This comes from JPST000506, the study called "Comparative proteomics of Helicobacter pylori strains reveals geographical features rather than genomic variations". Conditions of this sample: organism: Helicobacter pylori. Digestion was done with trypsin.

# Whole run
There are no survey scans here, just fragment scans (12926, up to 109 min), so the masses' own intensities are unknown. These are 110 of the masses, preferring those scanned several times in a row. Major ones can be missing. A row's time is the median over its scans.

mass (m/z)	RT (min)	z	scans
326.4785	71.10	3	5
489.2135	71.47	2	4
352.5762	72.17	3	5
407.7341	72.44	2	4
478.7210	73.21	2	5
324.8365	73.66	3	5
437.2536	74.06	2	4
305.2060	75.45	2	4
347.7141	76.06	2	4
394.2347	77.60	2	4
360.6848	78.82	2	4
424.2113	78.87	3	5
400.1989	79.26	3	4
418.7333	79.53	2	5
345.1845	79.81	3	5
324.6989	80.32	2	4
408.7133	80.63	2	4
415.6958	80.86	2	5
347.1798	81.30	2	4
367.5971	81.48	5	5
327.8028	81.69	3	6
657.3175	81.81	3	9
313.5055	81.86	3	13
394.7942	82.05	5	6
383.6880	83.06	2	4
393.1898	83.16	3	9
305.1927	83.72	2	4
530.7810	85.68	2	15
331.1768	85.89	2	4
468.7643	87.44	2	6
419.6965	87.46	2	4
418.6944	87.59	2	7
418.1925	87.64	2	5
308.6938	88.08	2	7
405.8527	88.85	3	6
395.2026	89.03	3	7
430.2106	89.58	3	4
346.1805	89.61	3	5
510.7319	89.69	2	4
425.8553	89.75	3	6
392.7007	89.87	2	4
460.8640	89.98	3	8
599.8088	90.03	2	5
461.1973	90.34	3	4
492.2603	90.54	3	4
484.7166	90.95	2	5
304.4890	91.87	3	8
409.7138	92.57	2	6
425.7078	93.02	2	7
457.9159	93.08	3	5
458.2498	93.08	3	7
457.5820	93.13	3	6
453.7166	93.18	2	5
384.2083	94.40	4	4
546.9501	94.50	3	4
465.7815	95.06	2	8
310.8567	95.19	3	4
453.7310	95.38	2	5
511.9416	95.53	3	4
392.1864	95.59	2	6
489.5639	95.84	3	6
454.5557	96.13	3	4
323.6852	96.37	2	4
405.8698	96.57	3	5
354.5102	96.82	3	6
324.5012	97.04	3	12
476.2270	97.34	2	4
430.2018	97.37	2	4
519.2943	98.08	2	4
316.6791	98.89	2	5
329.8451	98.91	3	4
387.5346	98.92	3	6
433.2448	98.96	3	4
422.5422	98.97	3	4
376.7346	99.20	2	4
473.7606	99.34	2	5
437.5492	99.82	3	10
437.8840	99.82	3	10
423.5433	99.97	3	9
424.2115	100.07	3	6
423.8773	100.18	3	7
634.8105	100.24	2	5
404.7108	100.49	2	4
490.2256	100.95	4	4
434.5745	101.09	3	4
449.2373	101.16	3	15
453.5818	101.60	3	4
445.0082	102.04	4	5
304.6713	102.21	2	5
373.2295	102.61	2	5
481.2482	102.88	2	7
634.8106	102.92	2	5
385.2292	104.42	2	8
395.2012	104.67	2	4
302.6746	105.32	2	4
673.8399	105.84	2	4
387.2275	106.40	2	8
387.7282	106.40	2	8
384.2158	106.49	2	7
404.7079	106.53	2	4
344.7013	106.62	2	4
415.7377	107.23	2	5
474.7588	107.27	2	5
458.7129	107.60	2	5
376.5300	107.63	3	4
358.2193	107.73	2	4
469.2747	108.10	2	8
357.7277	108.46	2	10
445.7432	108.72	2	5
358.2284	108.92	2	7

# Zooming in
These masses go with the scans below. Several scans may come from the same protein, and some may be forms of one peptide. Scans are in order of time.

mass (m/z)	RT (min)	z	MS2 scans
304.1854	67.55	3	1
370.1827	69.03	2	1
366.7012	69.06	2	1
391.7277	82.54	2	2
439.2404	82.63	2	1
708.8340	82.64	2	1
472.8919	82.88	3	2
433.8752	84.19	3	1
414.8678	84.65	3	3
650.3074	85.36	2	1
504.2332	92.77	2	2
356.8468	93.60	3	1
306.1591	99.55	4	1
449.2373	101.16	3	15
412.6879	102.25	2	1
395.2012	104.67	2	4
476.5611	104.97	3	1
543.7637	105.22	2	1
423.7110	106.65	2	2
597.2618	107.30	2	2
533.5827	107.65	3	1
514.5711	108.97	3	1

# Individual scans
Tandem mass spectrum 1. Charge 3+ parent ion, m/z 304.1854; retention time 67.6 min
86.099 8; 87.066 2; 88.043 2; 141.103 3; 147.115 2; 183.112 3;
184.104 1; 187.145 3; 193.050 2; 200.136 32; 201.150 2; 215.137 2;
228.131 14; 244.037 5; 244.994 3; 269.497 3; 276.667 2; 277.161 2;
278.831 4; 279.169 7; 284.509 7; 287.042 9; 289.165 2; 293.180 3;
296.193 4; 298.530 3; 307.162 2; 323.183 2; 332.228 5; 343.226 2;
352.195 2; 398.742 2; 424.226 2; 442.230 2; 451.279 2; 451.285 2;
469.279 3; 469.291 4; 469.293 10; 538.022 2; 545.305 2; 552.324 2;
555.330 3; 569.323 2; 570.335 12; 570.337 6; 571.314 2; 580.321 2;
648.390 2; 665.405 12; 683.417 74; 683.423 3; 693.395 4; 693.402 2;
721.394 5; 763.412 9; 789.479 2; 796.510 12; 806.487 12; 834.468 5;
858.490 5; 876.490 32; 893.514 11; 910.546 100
Ion assignments:
y1 +K	147.115
y3 +GK	332.228
y4 +H	469.291
y5 +T	570.337
y6 +L	683.417
y7 +I	796.510
b2 +NI	228.131
y4-H2O	451.279
y5-H2O	552.324
y5-H2O++	276.667
y5-NH3++	277.161
y6-H2O	665.405
a2	200.136
precursor	910.546
HGK internal	323.183
Imm-L/I	86.099
Rank 1: NILTHGKK, confident

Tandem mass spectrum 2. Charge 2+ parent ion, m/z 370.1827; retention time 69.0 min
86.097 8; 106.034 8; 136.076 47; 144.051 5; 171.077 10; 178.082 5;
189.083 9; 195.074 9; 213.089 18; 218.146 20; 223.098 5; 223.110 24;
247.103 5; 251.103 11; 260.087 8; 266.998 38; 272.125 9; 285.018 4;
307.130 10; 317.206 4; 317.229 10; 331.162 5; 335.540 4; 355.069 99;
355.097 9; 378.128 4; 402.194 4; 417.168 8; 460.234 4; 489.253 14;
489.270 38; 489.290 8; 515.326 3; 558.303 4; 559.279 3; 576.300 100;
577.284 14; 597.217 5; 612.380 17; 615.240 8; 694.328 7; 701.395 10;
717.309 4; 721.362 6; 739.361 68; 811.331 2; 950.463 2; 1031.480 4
Ion assignments:
y2 +AK	218.146
y5 +GDV	489.270
y6 +S	576.300
b2 +YS	251.103
y6-NH3	559.279
a2	223.110
precursor	739.361
SGD internal	260.087
GDV internal	272.125
Imm-Y	136.076
Rank 1: YSGDVAK, leaning

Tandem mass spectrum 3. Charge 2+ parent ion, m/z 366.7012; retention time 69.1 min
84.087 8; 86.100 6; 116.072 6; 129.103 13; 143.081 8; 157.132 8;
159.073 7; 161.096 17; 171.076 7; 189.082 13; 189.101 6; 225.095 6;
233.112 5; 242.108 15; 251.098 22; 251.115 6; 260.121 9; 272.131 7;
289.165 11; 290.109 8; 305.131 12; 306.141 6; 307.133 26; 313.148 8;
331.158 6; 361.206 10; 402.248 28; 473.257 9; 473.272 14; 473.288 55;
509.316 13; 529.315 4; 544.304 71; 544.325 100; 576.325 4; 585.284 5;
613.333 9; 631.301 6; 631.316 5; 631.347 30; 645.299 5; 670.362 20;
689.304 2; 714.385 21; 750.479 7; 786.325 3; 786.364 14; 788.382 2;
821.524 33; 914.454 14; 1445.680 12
Ion assignments:
y2 +NR	289.165
y3 +L	402.248
y4 +A	473.288
y5 +A	544.325
y6 +S	631.347
b3 +TSA	260.121
b4 +A	331.158
y2-NH3	272.131
y6-H2O	613.333
b2-H2O	171.076
b4-H2O	313.148
a2	161.096
Imm-L/I	86.100
Rank 1: TSAALNR, confident

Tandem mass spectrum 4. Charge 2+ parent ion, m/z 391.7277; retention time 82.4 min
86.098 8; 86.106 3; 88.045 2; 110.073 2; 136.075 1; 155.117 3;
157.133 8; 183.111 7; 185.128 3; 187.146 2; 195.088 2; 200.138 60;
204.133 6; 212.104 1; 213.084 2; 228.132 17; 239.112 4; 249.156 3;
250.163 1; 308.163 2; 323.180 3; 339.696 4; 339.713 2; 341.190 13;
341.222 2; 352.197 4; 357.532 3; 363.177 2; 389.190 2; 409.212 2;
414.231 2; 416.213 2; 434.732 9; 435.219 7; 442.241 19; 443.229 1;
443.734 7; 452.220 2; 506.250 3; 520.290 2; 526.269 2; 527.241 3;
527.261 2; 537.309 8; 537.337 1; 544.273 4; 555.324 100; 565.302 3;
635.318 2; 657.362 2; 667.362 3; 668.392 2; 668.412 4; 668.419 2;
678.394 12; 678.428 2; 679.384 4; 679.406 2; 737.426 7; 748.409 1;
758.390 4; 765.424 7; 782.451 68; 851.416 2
Compared with scan 1, the neutral mass is about 128.09 Da lighter. Recurring here: scan 1's b2. Shifted by that mass: that scan's y3 to 204.133 (y2 here), y4 to 341.190 (y3 here), y5 to 442.241 (y4 here), y6 to 555.324 (y5 here), y7 to 668.412 (y6 here).
Ion assignments:
y2 +GK	204.133
y3 +H	341.190
y4 +T	442.241
y5 +L	555.324
y6 +I	668.412
b2 +NI	228.132
b3 +L	341.222
y3-H2O	323.180
y5-H2O	537.309
a2	200.138
precursor	782.451
HG internal	195.088
TH internal	239.112
LTH internal	352.197
Imm-L/I	86.098
Imm-H	110.073
Rank 1: NILTHGK, confident

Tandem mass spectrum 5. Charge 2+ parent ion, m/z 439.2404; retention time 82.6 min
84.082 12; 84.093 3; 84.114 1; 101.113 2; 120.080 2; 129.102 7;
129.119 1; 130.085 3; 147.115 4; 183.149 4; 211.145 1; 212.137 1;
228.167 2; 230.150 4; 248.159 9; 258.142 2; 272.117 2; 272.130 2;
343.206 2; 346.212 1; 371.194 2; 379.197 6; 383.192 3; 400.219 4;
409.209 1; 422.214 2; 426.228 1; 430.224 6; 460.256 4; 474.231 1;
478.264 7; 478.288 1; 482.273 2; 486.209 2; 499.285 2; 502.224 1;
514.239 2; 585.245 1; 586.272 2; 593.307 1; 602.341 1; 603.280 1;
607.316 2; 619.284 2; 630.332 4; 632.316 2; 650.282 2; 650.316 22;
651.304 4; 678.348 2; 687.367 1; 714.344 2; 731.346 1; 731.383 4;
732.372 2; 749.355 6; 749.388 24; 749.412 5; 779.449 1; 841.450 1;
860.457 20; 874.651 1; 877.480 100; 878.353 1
Ion assignments:
y1 +K	147.115
y2 +T	248.159
y3 +M	379.197
y4 +V	478.264
y5 +D	593.307
y6 +G	650.316
y7 +V	749.388
b2 +KV	228.167
b4 +GD	400.219
b5 +V	499.285
b6 +M	630.332
b7 +T	731.383
y1-H2O	129.102
y1-NH3	130.085
y2-H2O	230.150
y4-H2O	460.256
y6-H2O	632.316
y7-NH3	732.372
b2-NH3	211.145
b4-NH3	383.192
b7-NH3	714.344
precursor	877.480
VGDV internal	371.194
Imm-K-NH3	84.082
Rank 1: KVGDVMTK, confident

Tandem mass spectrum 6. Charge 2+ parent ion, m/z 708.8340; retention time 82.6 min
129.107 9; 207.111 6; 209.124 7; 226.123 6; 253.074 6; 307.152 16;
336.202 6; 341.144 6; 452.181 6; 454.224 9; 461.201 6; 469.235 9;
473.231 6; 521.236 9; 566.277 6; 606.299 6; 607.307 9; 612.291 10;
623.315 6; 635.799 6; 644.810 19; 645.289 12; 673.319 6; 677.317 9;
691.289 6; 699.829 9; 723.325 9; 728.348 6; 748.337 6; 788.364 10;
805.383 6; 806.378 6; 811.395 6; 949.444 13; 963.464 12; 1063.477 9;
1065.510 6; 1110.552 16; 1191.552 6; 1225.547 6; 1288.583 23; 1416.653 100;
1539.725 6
Ion assignments:
y5	612.291
y9	1063.477
y11 +PQ	1288.583
b4	469.235
b5 +H	606.299
b7 +AQ	805.383
b9 +AS	963.464
b10 +F	1110.552
y6-NH3	723.325
b2-NH3	209.124
b3-H2O	336.202
b7-NH3	788.364
b9-H2O++	473.231
precursor-H2O++	699.829
Rank 1: KPQDHAQASFC[Carbamidomethyl]K, confident

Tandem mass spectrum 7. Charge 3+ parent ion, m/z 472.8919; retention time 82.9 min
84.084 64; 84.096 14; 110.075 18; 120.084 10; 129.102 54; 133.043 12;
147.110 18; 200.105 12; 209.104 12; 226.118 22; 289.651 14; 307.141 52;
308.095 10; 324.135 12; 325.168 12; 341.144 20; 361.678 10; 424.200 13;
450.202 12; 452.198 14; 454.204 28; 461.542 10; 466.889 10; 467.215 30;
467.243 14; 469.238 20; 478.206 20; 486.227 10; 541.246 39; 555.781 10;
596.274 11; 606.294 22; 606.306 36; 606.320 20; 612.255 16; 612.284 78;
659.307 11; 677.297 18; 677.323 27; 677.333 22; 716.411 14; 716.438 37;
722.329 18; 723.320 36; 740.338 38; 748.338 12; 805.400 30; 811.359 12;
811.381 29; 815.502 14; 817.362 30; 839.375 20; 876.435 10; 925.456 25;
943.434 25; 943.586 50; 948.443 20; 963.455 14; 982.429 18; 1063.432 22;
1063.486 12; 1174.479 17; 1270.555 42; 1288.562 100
Same neutral mass as scan 6, at another charge and at about the same time. Shared peaks include scan 6's b4, b5, b7, b9, y5 and y11.
Ion assignments:
y1 +K	147.110
y2 +C[Carbamidomethyl]	307.141
y3 +F	454.204
y4 +S	541.246
y5 +A	612.284
y6 +Q	740.338
y7 +A	811.381
y8 +H	948.443
y10++ +QD	596.274
y11 +P	1288.562
b4	469.238
b5 +H	606.294
b6 +A	677.333
b7 +Q	805.400
b8 +A	876.435
b9 +S	963.455
b10++ +F	555.781
b11 +C[Carbamidomethyl]	1270.555
y1-H2O	129.102
y6-H2O	722.329
y6-NH3	723.320
y10-NH3	1174.479
b4-H2O++	226.118
precursor-H2O+++	466.889
precursor-NH3+++	467.215
HA internal	209.104
PQD internal	341.144
PQDH internal	478.206
PQDHAQ internal	677.297
Imm-C(cam)	133.043
Rank 1: KPQDHAQASFC[Carbamidomethyl]K, confident

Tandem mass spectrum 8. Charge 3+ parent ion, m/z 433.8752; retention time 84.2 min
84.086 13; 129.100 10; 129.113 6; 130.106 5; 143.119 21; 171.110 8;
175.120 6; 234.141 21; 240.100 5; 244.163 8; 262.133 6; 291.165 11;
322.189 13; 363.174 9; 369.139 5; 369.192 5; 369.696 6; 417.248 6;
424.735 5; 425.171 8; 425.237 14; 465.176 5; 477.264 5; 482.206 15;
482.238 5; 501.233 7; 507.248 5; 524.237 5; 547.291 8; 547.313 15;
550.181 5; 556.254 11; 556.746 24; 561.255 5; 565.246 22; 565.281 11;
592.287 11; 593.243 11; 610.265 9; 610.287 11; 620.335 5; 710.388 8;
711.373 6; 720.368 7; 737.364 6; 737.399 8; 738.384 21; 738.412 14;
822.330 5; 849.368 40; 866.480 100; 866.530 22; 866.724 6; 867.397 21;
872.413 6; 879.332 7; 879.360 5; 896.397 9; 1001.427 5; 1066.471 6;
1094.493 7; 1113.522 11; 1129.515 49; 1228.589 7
Ion assignments:
y2 +SK	234.141
y4 +TD[Carbamidomethyl]	507.248
y5 +I	620.335
y7 +DH	872.413
y8++ +E	501.233
y9 +Q	1129.515
y10 +V	1228.589
b2 +AV	171.110
b9	1066.471
y9-H2O++	556.254
y9-NH3++	556.746
a2	143.119
Rank 1: AVQEDHITD[Carbamidomethyl]SK, tentative; or AVQEDHITDSK[Carbamidomethyl], doubtful
These differ only in where the modification sits.

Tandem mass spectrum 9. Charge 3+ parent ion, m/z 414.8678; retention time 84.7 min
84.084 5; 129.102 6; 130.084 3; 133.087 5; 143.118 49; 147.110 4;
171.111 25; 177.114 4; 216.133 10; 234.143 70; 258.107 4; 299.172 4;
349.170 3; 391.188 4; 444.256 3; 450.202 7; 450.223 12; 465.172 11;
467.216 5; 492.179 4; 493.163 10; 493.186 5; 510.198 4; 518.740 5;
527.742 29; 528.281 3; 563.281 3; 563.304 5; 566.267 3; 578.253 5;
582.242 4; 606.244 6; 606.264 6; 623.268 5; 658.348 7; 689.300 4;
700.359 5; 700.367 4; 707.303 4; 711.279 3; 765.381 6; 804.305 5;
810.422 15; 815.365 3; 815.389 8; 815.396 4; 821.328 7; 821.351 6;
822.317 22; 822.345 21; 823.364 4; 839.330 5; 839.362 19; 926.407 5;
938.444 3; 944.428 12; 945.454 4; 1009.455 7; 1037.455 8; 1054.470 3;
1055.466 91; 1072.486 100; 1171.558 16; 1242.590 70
Ion assignments:
y1 +K	147.110
y2 +S	234.143
y3 +D	349.170
y4 +T	450.223
y5 +I	563.304
y6 +H	700.359
y7 +D	815.389
y8 +E	944.428
y9 +Q	1072.486
y10 +V	1171.558
y10+++	391.188
b2 +AV	171.111
b3 +Q	299.172
b9	1009.455
y1-H2O	129.102
y1-NH3	130.084
y2-H2O	216.133
y8-H2O	926.407
y9-H2O	1054.470
y9-NH3	1055.466
y9-H2O++	527.742
a2	143.118
precursor	1242.590
QE internal	258.107
Rank 1: AVQEDHITDSK, confident

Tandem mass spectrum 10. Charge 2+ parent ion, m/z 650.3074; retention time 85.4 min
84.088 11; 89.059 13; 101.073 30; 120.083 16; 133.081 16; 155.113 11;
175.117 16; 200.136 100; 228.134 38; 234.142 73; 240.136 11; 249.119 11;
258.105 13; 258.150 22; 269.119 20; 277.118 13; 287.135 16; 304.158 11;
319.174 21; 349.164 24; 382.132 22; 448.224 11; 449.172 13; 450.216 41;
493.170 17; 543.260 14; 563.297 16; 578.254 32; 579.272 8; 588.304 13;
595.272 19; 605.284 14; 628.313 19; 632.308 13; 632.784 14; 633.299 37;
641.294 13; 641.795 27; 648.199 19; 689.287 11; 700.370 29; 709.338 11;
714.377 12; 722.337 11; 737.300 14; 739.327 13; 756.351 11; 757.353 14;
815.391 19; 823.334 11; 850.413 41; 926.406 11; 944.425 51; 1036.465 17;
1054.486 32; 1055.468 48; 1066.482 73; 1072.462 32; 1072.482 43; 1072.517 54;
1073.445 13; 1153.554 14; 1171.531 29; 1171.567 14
Against scan 9, this peptide measures about 57.02 Da heavier. Shared peaks include that scan's y2, y4, y5, y6, y7, y8, y9 and y10. Moved by the same mass: scan 9's b2 to 228.134, b9 to 1066.482.
Ion assignments:
y2 +SK	234.142
y4 +TD	450.216
y5 +I	563.297
y6 +H	700.370
y7 +D	815.391
y8 +E	944.425
y9 +Q	1072.482
y10 +V	1171.567
b2 +[Carbamidomethyl]-AV	228.134
b7	850.413
b9 +TD	1066.482
y8-H2O	926.406
y9-H2O	1054.486
y9-NH3	1055.468
y10-H2O	1153.554
a1	101.073
a2	200.136
precursor-NH3++	641.795
EDH internal	382.132
Rank 1: [Carbamidomethyl]-AVQEDHITDSK, leaning

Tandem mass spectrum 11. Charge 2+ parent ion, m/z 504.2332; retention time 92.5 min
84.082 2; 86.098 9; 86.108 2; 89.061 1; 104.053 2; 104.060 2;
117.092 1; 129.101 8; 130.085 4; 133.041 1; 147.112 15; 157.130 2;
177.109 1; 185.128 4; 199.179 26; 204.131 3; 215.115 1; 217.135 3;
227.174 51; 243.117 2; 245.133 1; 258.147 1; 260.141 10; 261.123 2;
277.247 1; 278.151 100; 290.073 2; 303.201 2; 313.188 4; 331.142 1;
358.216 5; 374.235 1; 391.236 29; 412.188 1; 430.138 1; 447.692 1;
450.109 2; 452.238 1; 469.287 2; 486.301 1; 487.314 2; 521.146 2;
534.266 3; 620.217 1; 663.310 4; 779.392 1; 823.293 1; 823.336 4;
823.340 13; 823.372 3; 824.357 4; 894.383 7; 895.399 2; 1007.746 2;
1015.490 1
Ion assignments:
y1 +K	147.112
y2 +G	204.131
y3 +V	303.201
y4 +A	374.235
y5 +C[Carbamidomethyl]	534.266
y6 +E	663.310
y7 +C[Carbamidomethyl]	823.340
y8 +A	894.383
y8++	447.692
b2 +IA	185.128
y1-H2O	129.101
y1-NH3	130.085
Imm-K-NH3	84.082
Imm-L/I	86.098
Imm-C(cam)	133.041
Rank 1: IAC[Carbamidomethyl]EC[Carbamidomethyl]AVGK, confident

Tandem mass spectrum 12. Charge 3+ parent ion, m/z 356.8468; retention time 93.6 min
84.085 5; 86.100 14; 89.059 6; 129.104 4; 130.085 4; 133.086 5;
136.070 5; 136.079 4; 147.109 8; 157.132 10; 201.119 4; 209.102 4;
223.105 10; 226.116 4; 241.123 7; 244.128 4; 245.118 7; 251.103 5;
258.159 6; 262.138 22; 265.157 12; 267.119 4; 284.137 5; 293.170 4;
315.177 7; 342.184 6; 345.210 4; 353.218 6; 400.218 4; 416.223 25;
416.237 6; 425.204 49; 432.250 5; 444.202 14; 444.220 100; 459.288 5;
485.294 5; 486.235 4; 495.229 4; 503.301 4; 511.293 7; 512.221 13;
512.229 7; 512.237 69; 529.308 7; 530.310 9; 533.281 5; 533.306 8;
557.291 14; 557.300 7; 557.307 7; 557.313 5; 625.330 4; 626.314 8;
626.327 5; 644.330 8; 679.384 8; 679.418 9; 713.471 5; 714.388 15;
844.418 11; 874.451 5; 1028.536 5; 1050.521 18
Ion assignments:
y2 +DK	262.138
y3 +Y	425.204
y4 +S	512.237
y5 +L	625.330
b2 +TR	258.159
b3 +G	315.177
b4 +E	444.220
b5 +L	557.307
b6 +S	644.330
y1-H2O	129.104
y1-NH3	130.085
y2-H2O	244.128
y2-NH3	245.118
b6-H2O	626.327
a5	529.308
SY internal	251.103
Rank 1: TRGELSYDK, confident

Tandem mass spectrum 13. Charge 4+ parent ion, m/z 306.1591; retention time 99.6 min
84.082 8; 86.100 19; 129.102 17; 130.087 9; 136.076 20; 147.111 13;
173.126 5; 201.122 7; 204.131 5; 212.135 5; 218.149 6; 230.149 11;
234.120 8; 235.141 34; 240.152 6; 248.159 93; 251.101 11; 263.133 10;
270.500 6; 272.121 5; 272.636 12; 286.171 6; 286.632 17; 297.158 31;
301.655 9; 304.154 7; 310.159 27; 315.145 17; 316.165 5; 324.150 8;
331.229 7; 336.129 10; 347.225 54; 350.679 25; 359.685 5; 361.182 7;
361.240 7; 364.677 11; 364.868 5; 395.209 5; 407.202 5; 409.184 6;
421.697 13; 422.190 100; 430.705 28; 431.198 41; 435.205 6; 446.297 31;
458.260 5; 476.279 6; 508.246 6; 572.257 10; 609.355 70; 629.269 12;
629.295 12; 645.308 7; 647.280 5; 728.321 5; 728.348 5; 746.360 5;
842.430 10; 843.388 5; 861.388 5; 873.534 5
Ion assignments:
y1 +K	147.111
y2 +T	248.159
y3 +I	361.240
y4 +D	476.279
y10+++	364.868
b6	647.280
b6++	324.150
b7 +V	746.360
b8 +D	861.388
b8++	431.198
y1-H2O	129.102
y1-NH3	130.087
y2-H2O	230.149
y4-H2O	458.260
b3-H2O	336.129
b4-H2O	435.205
b5-H2O	572.257
b5-H2O++	286.632
b6-H2O	629.269
b6-H2O++	315.145
b7-H2O	728.348
b7-H2O++	364.677
b8-H2O	843.388
b8-H2O++	422.190
precursor-H2O++++	301.655
HGVD internal	409.184
Imm-K-NH3	84.082
Rank 1: ESHVHGVDITK, confident

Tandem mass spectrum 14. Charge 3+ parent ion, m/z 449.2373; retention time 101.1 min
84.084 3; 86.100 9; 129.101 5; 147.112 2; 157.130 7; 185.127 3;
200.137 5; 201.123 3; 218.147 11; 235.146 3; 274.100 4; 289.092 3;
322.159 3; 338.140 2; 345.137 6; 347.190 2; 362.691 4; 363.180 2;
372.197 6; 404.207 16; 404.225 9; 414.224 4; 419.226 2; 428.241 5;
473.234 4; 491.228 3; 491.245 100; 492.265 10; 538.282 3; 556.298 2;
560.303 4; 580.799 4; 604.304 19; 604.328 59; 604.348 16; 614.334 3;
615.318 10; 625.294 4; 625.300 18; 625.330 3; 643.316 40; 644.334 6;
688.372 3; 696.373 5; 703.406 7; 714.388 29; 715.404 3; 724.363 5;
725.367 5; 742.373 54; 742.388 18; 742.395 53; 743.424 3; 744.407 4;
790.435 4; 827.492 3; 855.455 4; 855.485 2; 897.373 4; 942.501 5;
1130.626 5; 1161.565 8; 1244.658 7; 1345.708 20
Ion assignments:
y1 +K	147.112
y2 +A	218.147
y3 +E	347.190
y4 +G	404.207
y5 +S	491.245
y6 +I	604.328
y7 +V	703.406
y8 +S	790.435
y11 +RPS	1130.626
y12 +N	1244.658
b3 +TNR	372.197
b6 +PSS	643.316
b6++	322.159
b7 +V	742.388
b8 +I	855.455
b8++	428.241
b9 +S	942.501
y1-H2O	129.101
y2-H2O	200.137
y2-NH3	201.123
y5-H2O	473.234
b5-H2O	538.282
b6-H2O	625.300
b7-H2O	724.363
b7-NH3	725.367
b7-H2O++	362.691
b7-NH3++	363.180
b8-H2O++	419.226
a6	615.318
a7	714.388
precursor	1345.708
SGEA internal	345.137
Rank 1: TNRPSSVISGEAK, confident

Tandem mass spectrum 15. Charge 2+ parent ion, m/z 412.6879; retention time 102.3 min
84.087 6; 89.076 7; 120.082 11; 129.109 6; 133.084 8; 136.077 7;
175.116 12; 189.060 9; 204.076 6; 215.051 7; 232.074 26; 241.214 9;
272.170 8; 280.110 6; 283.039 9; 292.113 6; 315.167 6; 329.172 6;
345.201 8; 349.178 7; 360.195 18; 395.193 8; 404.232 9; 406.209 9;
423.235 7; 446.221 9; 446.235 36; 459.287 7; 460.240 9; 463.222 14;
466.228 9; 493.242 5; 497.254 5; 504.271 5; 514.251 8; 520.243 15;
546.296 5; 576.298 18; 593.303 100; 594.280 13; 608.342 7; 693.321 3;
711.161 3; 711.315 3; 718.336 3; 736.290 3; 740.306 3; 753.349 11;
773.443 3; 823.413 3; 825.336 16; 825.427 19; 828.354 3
Ion assignments:
y1 +R	175.116
y2 +P	272.170
y4 +SS	446.235
y5 +F	593.303
b2 +AC[Carbamidomethyl]	232.074
Imm-F	120.082
Rank 1: AC[Carbamidomethyl]FSSPR, confident

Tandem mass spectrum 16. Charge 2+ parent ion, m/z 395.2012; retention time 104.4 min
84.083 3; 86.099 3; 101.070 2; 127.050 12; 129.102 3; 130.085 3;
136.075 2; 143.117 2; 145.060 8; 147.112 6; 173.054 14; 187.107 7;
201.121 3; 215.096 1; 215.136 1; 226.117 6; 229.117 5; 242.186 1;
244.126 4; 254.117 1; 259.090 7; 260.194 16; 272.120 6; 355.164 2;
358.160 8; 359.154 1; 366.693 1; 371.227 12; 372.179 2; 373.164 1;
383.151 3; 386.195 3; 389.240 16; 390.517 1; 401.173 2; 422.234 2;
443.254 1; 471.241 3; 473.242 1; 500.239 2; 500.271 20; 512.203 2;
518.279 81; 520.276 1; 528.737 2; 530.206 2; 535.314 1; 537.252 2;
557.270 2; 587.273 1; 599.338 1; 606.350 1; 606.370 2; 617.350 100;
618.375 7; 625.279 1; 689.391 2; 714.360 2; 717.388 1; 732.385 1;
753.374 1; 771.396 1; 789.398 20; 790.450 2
Ion assignments:
y1 +K	147.112
y2 +L	260.194
y3 +E	389.240
y4 +E	518.279
y5 +V	617.350
y6 +D	732.385
y6++	366.693
b2 +GD	173.054
b3 +V	272.120
b4 +E	401.173
b5 +E	530.206
y1-H2O	129.102
y1-NH3	130.085
y2-H2O	242.186
y3-H2O	371.227
y4-H2O	500.271
y5-H2O	599.338
y6-H2O	714.360
b3-H2O	254.117
b4-H2O	383.151
b5-H2O	512.203
b6-H2O	625.279
a2	145.060
a3	244.126
precursor-H2O++	386.195
precursor	789.398
VE-CO internal	201.121
VE internal	229.117
EE internal	259.090
VEE internal	358.160
VEEL internal	471.241
Imm-L/I	86.099
Rank 1: GDVEELK, confident

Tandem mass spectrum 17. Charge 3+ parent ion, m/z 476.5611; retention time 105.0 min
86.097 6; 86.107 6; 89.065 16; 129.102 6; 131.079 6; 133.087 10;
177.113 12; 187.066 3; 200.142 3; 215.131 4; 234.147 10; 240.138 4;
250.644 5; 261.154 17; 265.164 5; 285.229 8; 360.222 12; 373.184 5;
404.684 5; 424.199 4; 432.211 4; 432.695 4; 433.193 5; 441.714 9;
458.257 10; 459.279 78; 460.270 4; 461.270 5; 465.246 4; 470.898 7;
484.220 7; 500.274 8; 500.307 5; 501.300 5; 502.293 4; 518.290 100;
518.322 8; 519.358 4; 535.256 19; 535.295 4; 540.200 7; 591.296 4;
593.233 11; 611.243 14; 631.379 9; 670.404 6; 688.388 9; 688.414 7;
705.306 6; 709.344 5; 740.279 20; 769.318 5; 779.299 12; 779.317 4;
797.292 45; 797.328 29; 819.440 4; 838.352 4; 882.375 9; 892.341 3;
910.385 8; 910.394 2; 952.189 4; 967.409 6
Ion assignments:
y2 +NK	261.154
y2++	131.079
y3 +V	360.222
y4 +T	461.270
y5 +G	518.290
y6 +L	631.379
y7 +G	688.388
b5	540.200
b6 +A	611.243
b7 +E	740.279
b8 +G	797.292
b9 +L	910.394
b10 +G	967.409
y1-H2O	129.102
y5-H2O	500.274
y5-H2O++	250.644
b6-H2O	593.233
b8-H2O	779.299
Imm-L/I	86.097
Rank 1: GEEHSAEGLGTVNK, confident

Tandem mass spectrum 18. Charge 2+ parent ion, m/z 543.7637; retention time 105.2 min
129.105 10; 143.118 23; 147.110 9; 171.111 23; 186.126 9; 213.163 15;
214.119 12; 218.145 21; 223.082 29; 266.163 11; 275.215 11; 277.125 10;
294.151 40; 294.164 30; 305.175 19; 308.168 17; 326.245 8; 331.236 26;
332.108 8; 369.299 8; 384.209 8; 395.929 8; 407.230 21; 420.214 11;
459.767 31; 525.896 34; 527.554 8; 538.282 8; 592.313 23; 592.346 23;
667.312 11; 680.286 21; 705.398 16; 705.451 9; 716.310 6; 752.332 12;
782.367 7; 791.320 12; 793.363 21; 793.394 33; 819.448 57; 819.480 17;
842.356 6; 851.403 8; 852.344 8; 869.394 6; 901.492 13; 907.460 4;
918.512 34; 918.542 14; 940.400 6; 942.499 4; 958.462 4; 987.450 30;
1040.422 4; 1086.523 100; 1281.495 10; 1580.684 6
Ion assignments:
y1 +K	147.110
y2 +A	218.145
y3 +S	305.175
y4 +D	420.214
y6 +ME	680.286
y7 +L	793.363
y8 +H[Carbamidomethyl]	987.450
b2 +VH[Carbamidomethyl]	294.151
b3 +L	407.230
b4 +M	538.282
b5 +E	667.312
b7 +DS	869.394
b8 +A	940.400
a2	266.163
Rank 1: VH[Carbamidomethyl]LMEDSAK, leaning; or [Carbamidomethyl]-VHLMEDSAK, doubtful
These differ only in where the modification sits.

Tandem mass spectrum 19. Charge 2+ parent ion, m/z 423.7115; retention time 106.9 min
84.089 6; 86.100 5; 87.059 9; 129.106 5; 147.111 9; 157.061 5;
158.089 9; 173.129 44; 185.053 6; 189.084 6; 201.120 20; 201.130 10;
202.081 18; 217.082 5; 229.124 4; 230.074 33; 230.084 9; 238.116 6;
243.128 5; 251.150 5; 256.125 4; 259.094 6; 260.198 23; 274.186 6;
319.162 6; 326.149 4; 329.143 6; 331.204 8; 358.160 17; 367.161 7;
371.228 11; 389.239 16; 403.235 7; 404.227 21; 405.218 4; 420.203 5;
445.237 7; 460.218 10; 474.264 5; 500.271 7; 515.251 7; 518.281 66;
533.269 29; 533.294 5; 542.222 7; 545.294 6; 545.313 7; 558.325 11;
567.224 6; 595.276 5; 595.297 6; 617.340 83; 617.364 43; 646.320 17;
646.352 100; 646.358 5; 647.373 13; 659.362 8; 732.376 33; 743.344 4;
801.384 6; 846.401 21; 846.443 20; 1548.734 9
Against scan 16, this peptide measures about 57.02 Da heavier. Recurring here: that scan's y1, y2, y3, y4, y5 and y6. Moved by the same mass: that scan's b2 to 230.074, b3 to 329.143.
Ion assignments:
y1 +K	147.111
y2 +L	260.198
y3 +E	389.239
y4 +E	518.281
y5 +V	617.340
y6 +D	732.376
b2 +[Carbamidomethyl]-GD	230.074
b3 +V	329.143
y3-H2O	371.228
y4-H2O	500.271
a2	202.081
VEE internal	358.160
Rank 1: [Carbamidomethyl]-GDVEELK, fairly confident

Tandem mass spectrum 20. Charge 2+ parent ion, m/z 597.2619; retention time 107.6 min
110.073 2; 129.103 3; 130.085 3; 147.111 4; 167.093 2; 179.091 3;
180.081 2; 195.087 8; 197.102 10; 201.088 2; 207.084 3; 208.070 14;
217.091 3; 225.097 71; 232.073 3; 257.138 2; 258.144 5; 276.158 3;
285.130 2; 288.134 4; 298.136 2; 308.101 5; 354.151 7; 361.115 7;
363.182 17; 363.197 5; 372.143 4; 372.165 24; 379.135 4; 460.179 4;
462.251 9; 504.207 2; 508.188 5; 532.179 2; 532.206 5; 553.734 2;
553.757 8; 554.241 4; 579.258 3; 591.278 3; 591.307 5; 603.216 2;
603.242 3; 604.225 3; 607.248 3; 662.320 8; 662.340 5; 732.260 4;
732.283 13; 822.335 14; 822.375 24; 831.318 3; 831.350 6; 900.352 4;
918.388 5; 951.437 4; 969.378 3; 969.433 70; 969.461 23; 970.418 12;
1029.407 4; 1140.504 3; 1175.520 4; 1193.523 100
Ion assignments: no assignments
Rank 1: no reliable match

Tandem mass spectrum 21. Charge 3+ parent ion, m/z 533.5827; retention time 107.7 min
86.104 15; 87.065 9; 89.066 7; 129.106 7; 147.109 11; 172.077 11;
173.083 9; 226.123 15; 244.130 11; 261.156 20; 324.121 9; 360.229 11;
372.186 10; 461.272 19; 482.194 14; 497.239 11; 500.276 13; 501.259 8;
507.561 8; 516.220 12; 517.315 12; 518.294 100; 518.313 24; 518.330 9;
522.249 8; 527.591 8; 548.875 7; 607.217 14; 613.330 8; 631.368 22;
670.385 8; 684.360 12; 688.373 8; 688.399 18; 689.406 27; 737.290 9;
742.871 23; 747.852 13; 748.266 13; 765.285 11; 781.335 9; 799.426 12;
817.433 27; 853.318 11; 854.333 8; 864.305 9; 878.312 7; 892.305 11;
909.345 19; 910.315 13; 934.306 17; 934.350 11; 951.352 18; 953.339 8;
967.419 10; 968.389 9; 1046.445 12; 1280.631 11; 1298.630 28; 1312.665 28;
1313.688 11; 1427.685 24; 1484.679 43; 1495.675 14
Relative to scan 17, the neutral mass is about 171.06 Da heavier. Recurring here: scan 17's y2, y3, y4, y5, y6 and y7.
Ion assignments:
y2 +NK	261.156
y3 +V	360.229
y4 +T	461.272
y5 +G	518.294
y6 +L	631.368
y7 +G	688.399
y8 +E	817.433
y14	1427.685
b9	968.389
y2-NH3	244.130
y5-H2O	500.276
y5-NH3	501.259
y7-H2O	670.385
y8-H2O	799.426
b5-NH3	607.217
b7-NH3	765.285
b9-NH3	951.352
precursor-H2O+++	527.591
GTVN internal	372.186
Rank 1: [Carbamidomethyl]-NGEEHSAEGLGTVNK, leaning; or NGEEH[Carbamidomethyl]SAEGLGTVNK, doubtful
These differ only in where the modification sits.

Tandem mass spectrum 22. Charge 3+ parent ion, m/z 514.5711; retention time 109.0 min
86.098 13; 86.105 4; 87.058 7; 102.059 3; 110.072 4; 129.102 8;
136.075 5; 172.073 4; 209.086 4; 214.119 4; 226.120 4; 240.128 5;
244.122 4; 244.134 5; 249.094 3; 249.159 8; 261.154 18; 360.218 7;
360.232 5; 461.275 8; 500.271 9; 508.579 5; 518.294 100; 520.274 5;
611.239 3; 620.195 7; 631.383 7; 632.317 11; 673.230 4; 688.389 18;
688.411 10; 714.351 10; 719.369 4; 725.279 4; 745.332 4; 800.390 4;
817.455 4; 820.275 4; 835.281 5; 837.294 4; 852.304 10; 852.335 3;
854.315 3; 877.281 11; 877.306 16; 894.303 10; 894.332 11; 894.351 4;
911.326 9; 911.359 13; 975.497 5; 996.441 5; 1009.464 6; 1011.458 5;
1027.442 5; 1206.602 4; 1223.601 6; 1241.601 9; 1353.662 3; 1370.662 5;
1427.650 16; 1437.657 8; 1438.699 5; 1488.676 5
Relative to scan 17, the neutral mass is about 114.03 Da heavier. Recurring here: scan 17's y2, y3, y4, y5, y6 and y7. Moved by the same mass: that scan's b6 to 725.279 (b7 here), b7 to 854.315 (b8 here).
Ion assignments:
y2 +NK	261.154
y3 +V	360.218
y4 +T	461.275
y5 +G	518.294
y6 +L	631.383
y7 +G	688.389
y8 +E	817.455
y10 +SA	975.497
y12 +EH	1241.601
y13 +E	1370.662
y14 +G	1427.650
y14++	714.351
b2 +NG	172.073
b7	725.279
b8 +E	854.315
b9 +G	911.359
y1-H2O	129.102
y12-H2O	1223.601
b8-NH3	837.294
b9-NH3	894.332
precursor-H2O+++	508.579
VN internal	214.119
Imm-L/I	86.098
Imm-H	110.072
Rank 1: NGEEHSAEGLGTVNK, fairly confident

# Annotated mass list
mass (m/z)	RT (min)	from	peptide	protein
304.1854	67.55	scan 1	NILTHGKK	ccoP
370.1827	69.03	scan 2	YSGDVAK (uncertain)	guaB, if the peptide is right
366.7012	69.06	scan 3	TSAALNR	accD
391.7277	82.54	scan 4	NILTHGK	ccoP
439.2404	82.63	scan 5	KVGDVMTK	guaB
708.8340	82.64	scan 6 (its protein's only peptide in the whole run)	KPQDHAQASFC[Carbamidomethyl]K	fmt (rests on one peptide)
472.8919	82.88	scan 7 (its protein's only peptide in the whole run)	KPQDHAQASFC[Carbamidomethyl]K	fmt (rests on one peptide)
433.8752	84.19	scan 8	AVQEDHITD[Carbamidomethyl]SK (only a guess)	Hemolysin (A0A1Q2RUL0), if the peptide is right
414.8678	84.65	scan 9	AVQEDHITDSK	Hemolysin (A0A1Q2RUL0)
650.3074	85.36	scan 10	[Carbamidomethyl]-AVQEDHITDSK (uncertain)	Hemolysin (A0A1Q2RUL0), if the peptide is right
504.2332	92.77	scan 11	IAC[Carbamidomethyl]EC[Carbamidomethyl]AVGK	UDP-glucose 4-epimerase (A0ABD4B601)
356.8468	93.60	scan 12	TRGELSYDK	cagb
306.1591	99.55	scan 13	ESHVHGVDITK	guaB
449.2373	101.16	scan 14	TNRPSSVISGEAK	accD
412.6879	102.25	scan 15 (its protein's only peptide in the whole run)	AC[Carbamidomethyl]FSSPR	rsmA (rests on one peptide)
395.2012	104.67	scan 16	GDVEELK	Hemolysin (A0A1Q2RUL0)
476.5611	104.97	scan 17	GEEHSAEGLGTVNK	Hemolysin (A0A1Q2RUL0)
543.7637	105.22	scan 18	VH[Carbamidomethyl]LMEDSAK (site uncertain)	Hemolysin (A0A1Q2RUL0)
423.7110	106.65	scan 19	[Carbamidomethyl]-GDVEELK	Hemolysin (A0A1Q2RUL0)
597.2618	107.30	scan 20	unknown	-
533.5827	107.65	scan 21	[Carbamidomethyl]-NGEEHSAEGLGTVNK (uncertain)	a variant or close relative of Hemolysin (A0A1Q2RUL0), if the peptide is right
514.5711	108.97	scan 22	NGEEHSAEGLGTVNK	a variant or close relative of Hemolysin (A0A1Q2RUL0)

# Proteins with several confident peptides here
- Scans 1 and 4: 2 peptides of Cbb3-type cytochrome c oxidase subunit CcoP (ccoP, O87196). These scans cover residues 251-258 of its 292 residues.
- Scans 3 and 14: 2 peptides of Acetyl-coenzyme A carboxylase carboxyl transferase subunit beta (accD, A0ABD6QZ37). These scans cover residues 106-118 and 184-190 of its 289 residues.
- Scans 5 and 13: 2 peptides of Inosine-5'-monophosphate dehydrogenase (guaB, P56088). These scans cover residues 147-154 and 464-474 of its 481 residues. Scan 2 may belong here too.
- Scans 9, 16, 17, 18, 19 and 22: 5 peptides of Hemolysin (F7218_05725, A0A1Q2RUL0) or of its close relatives. Scans 8, 10 and 21 may belong here too.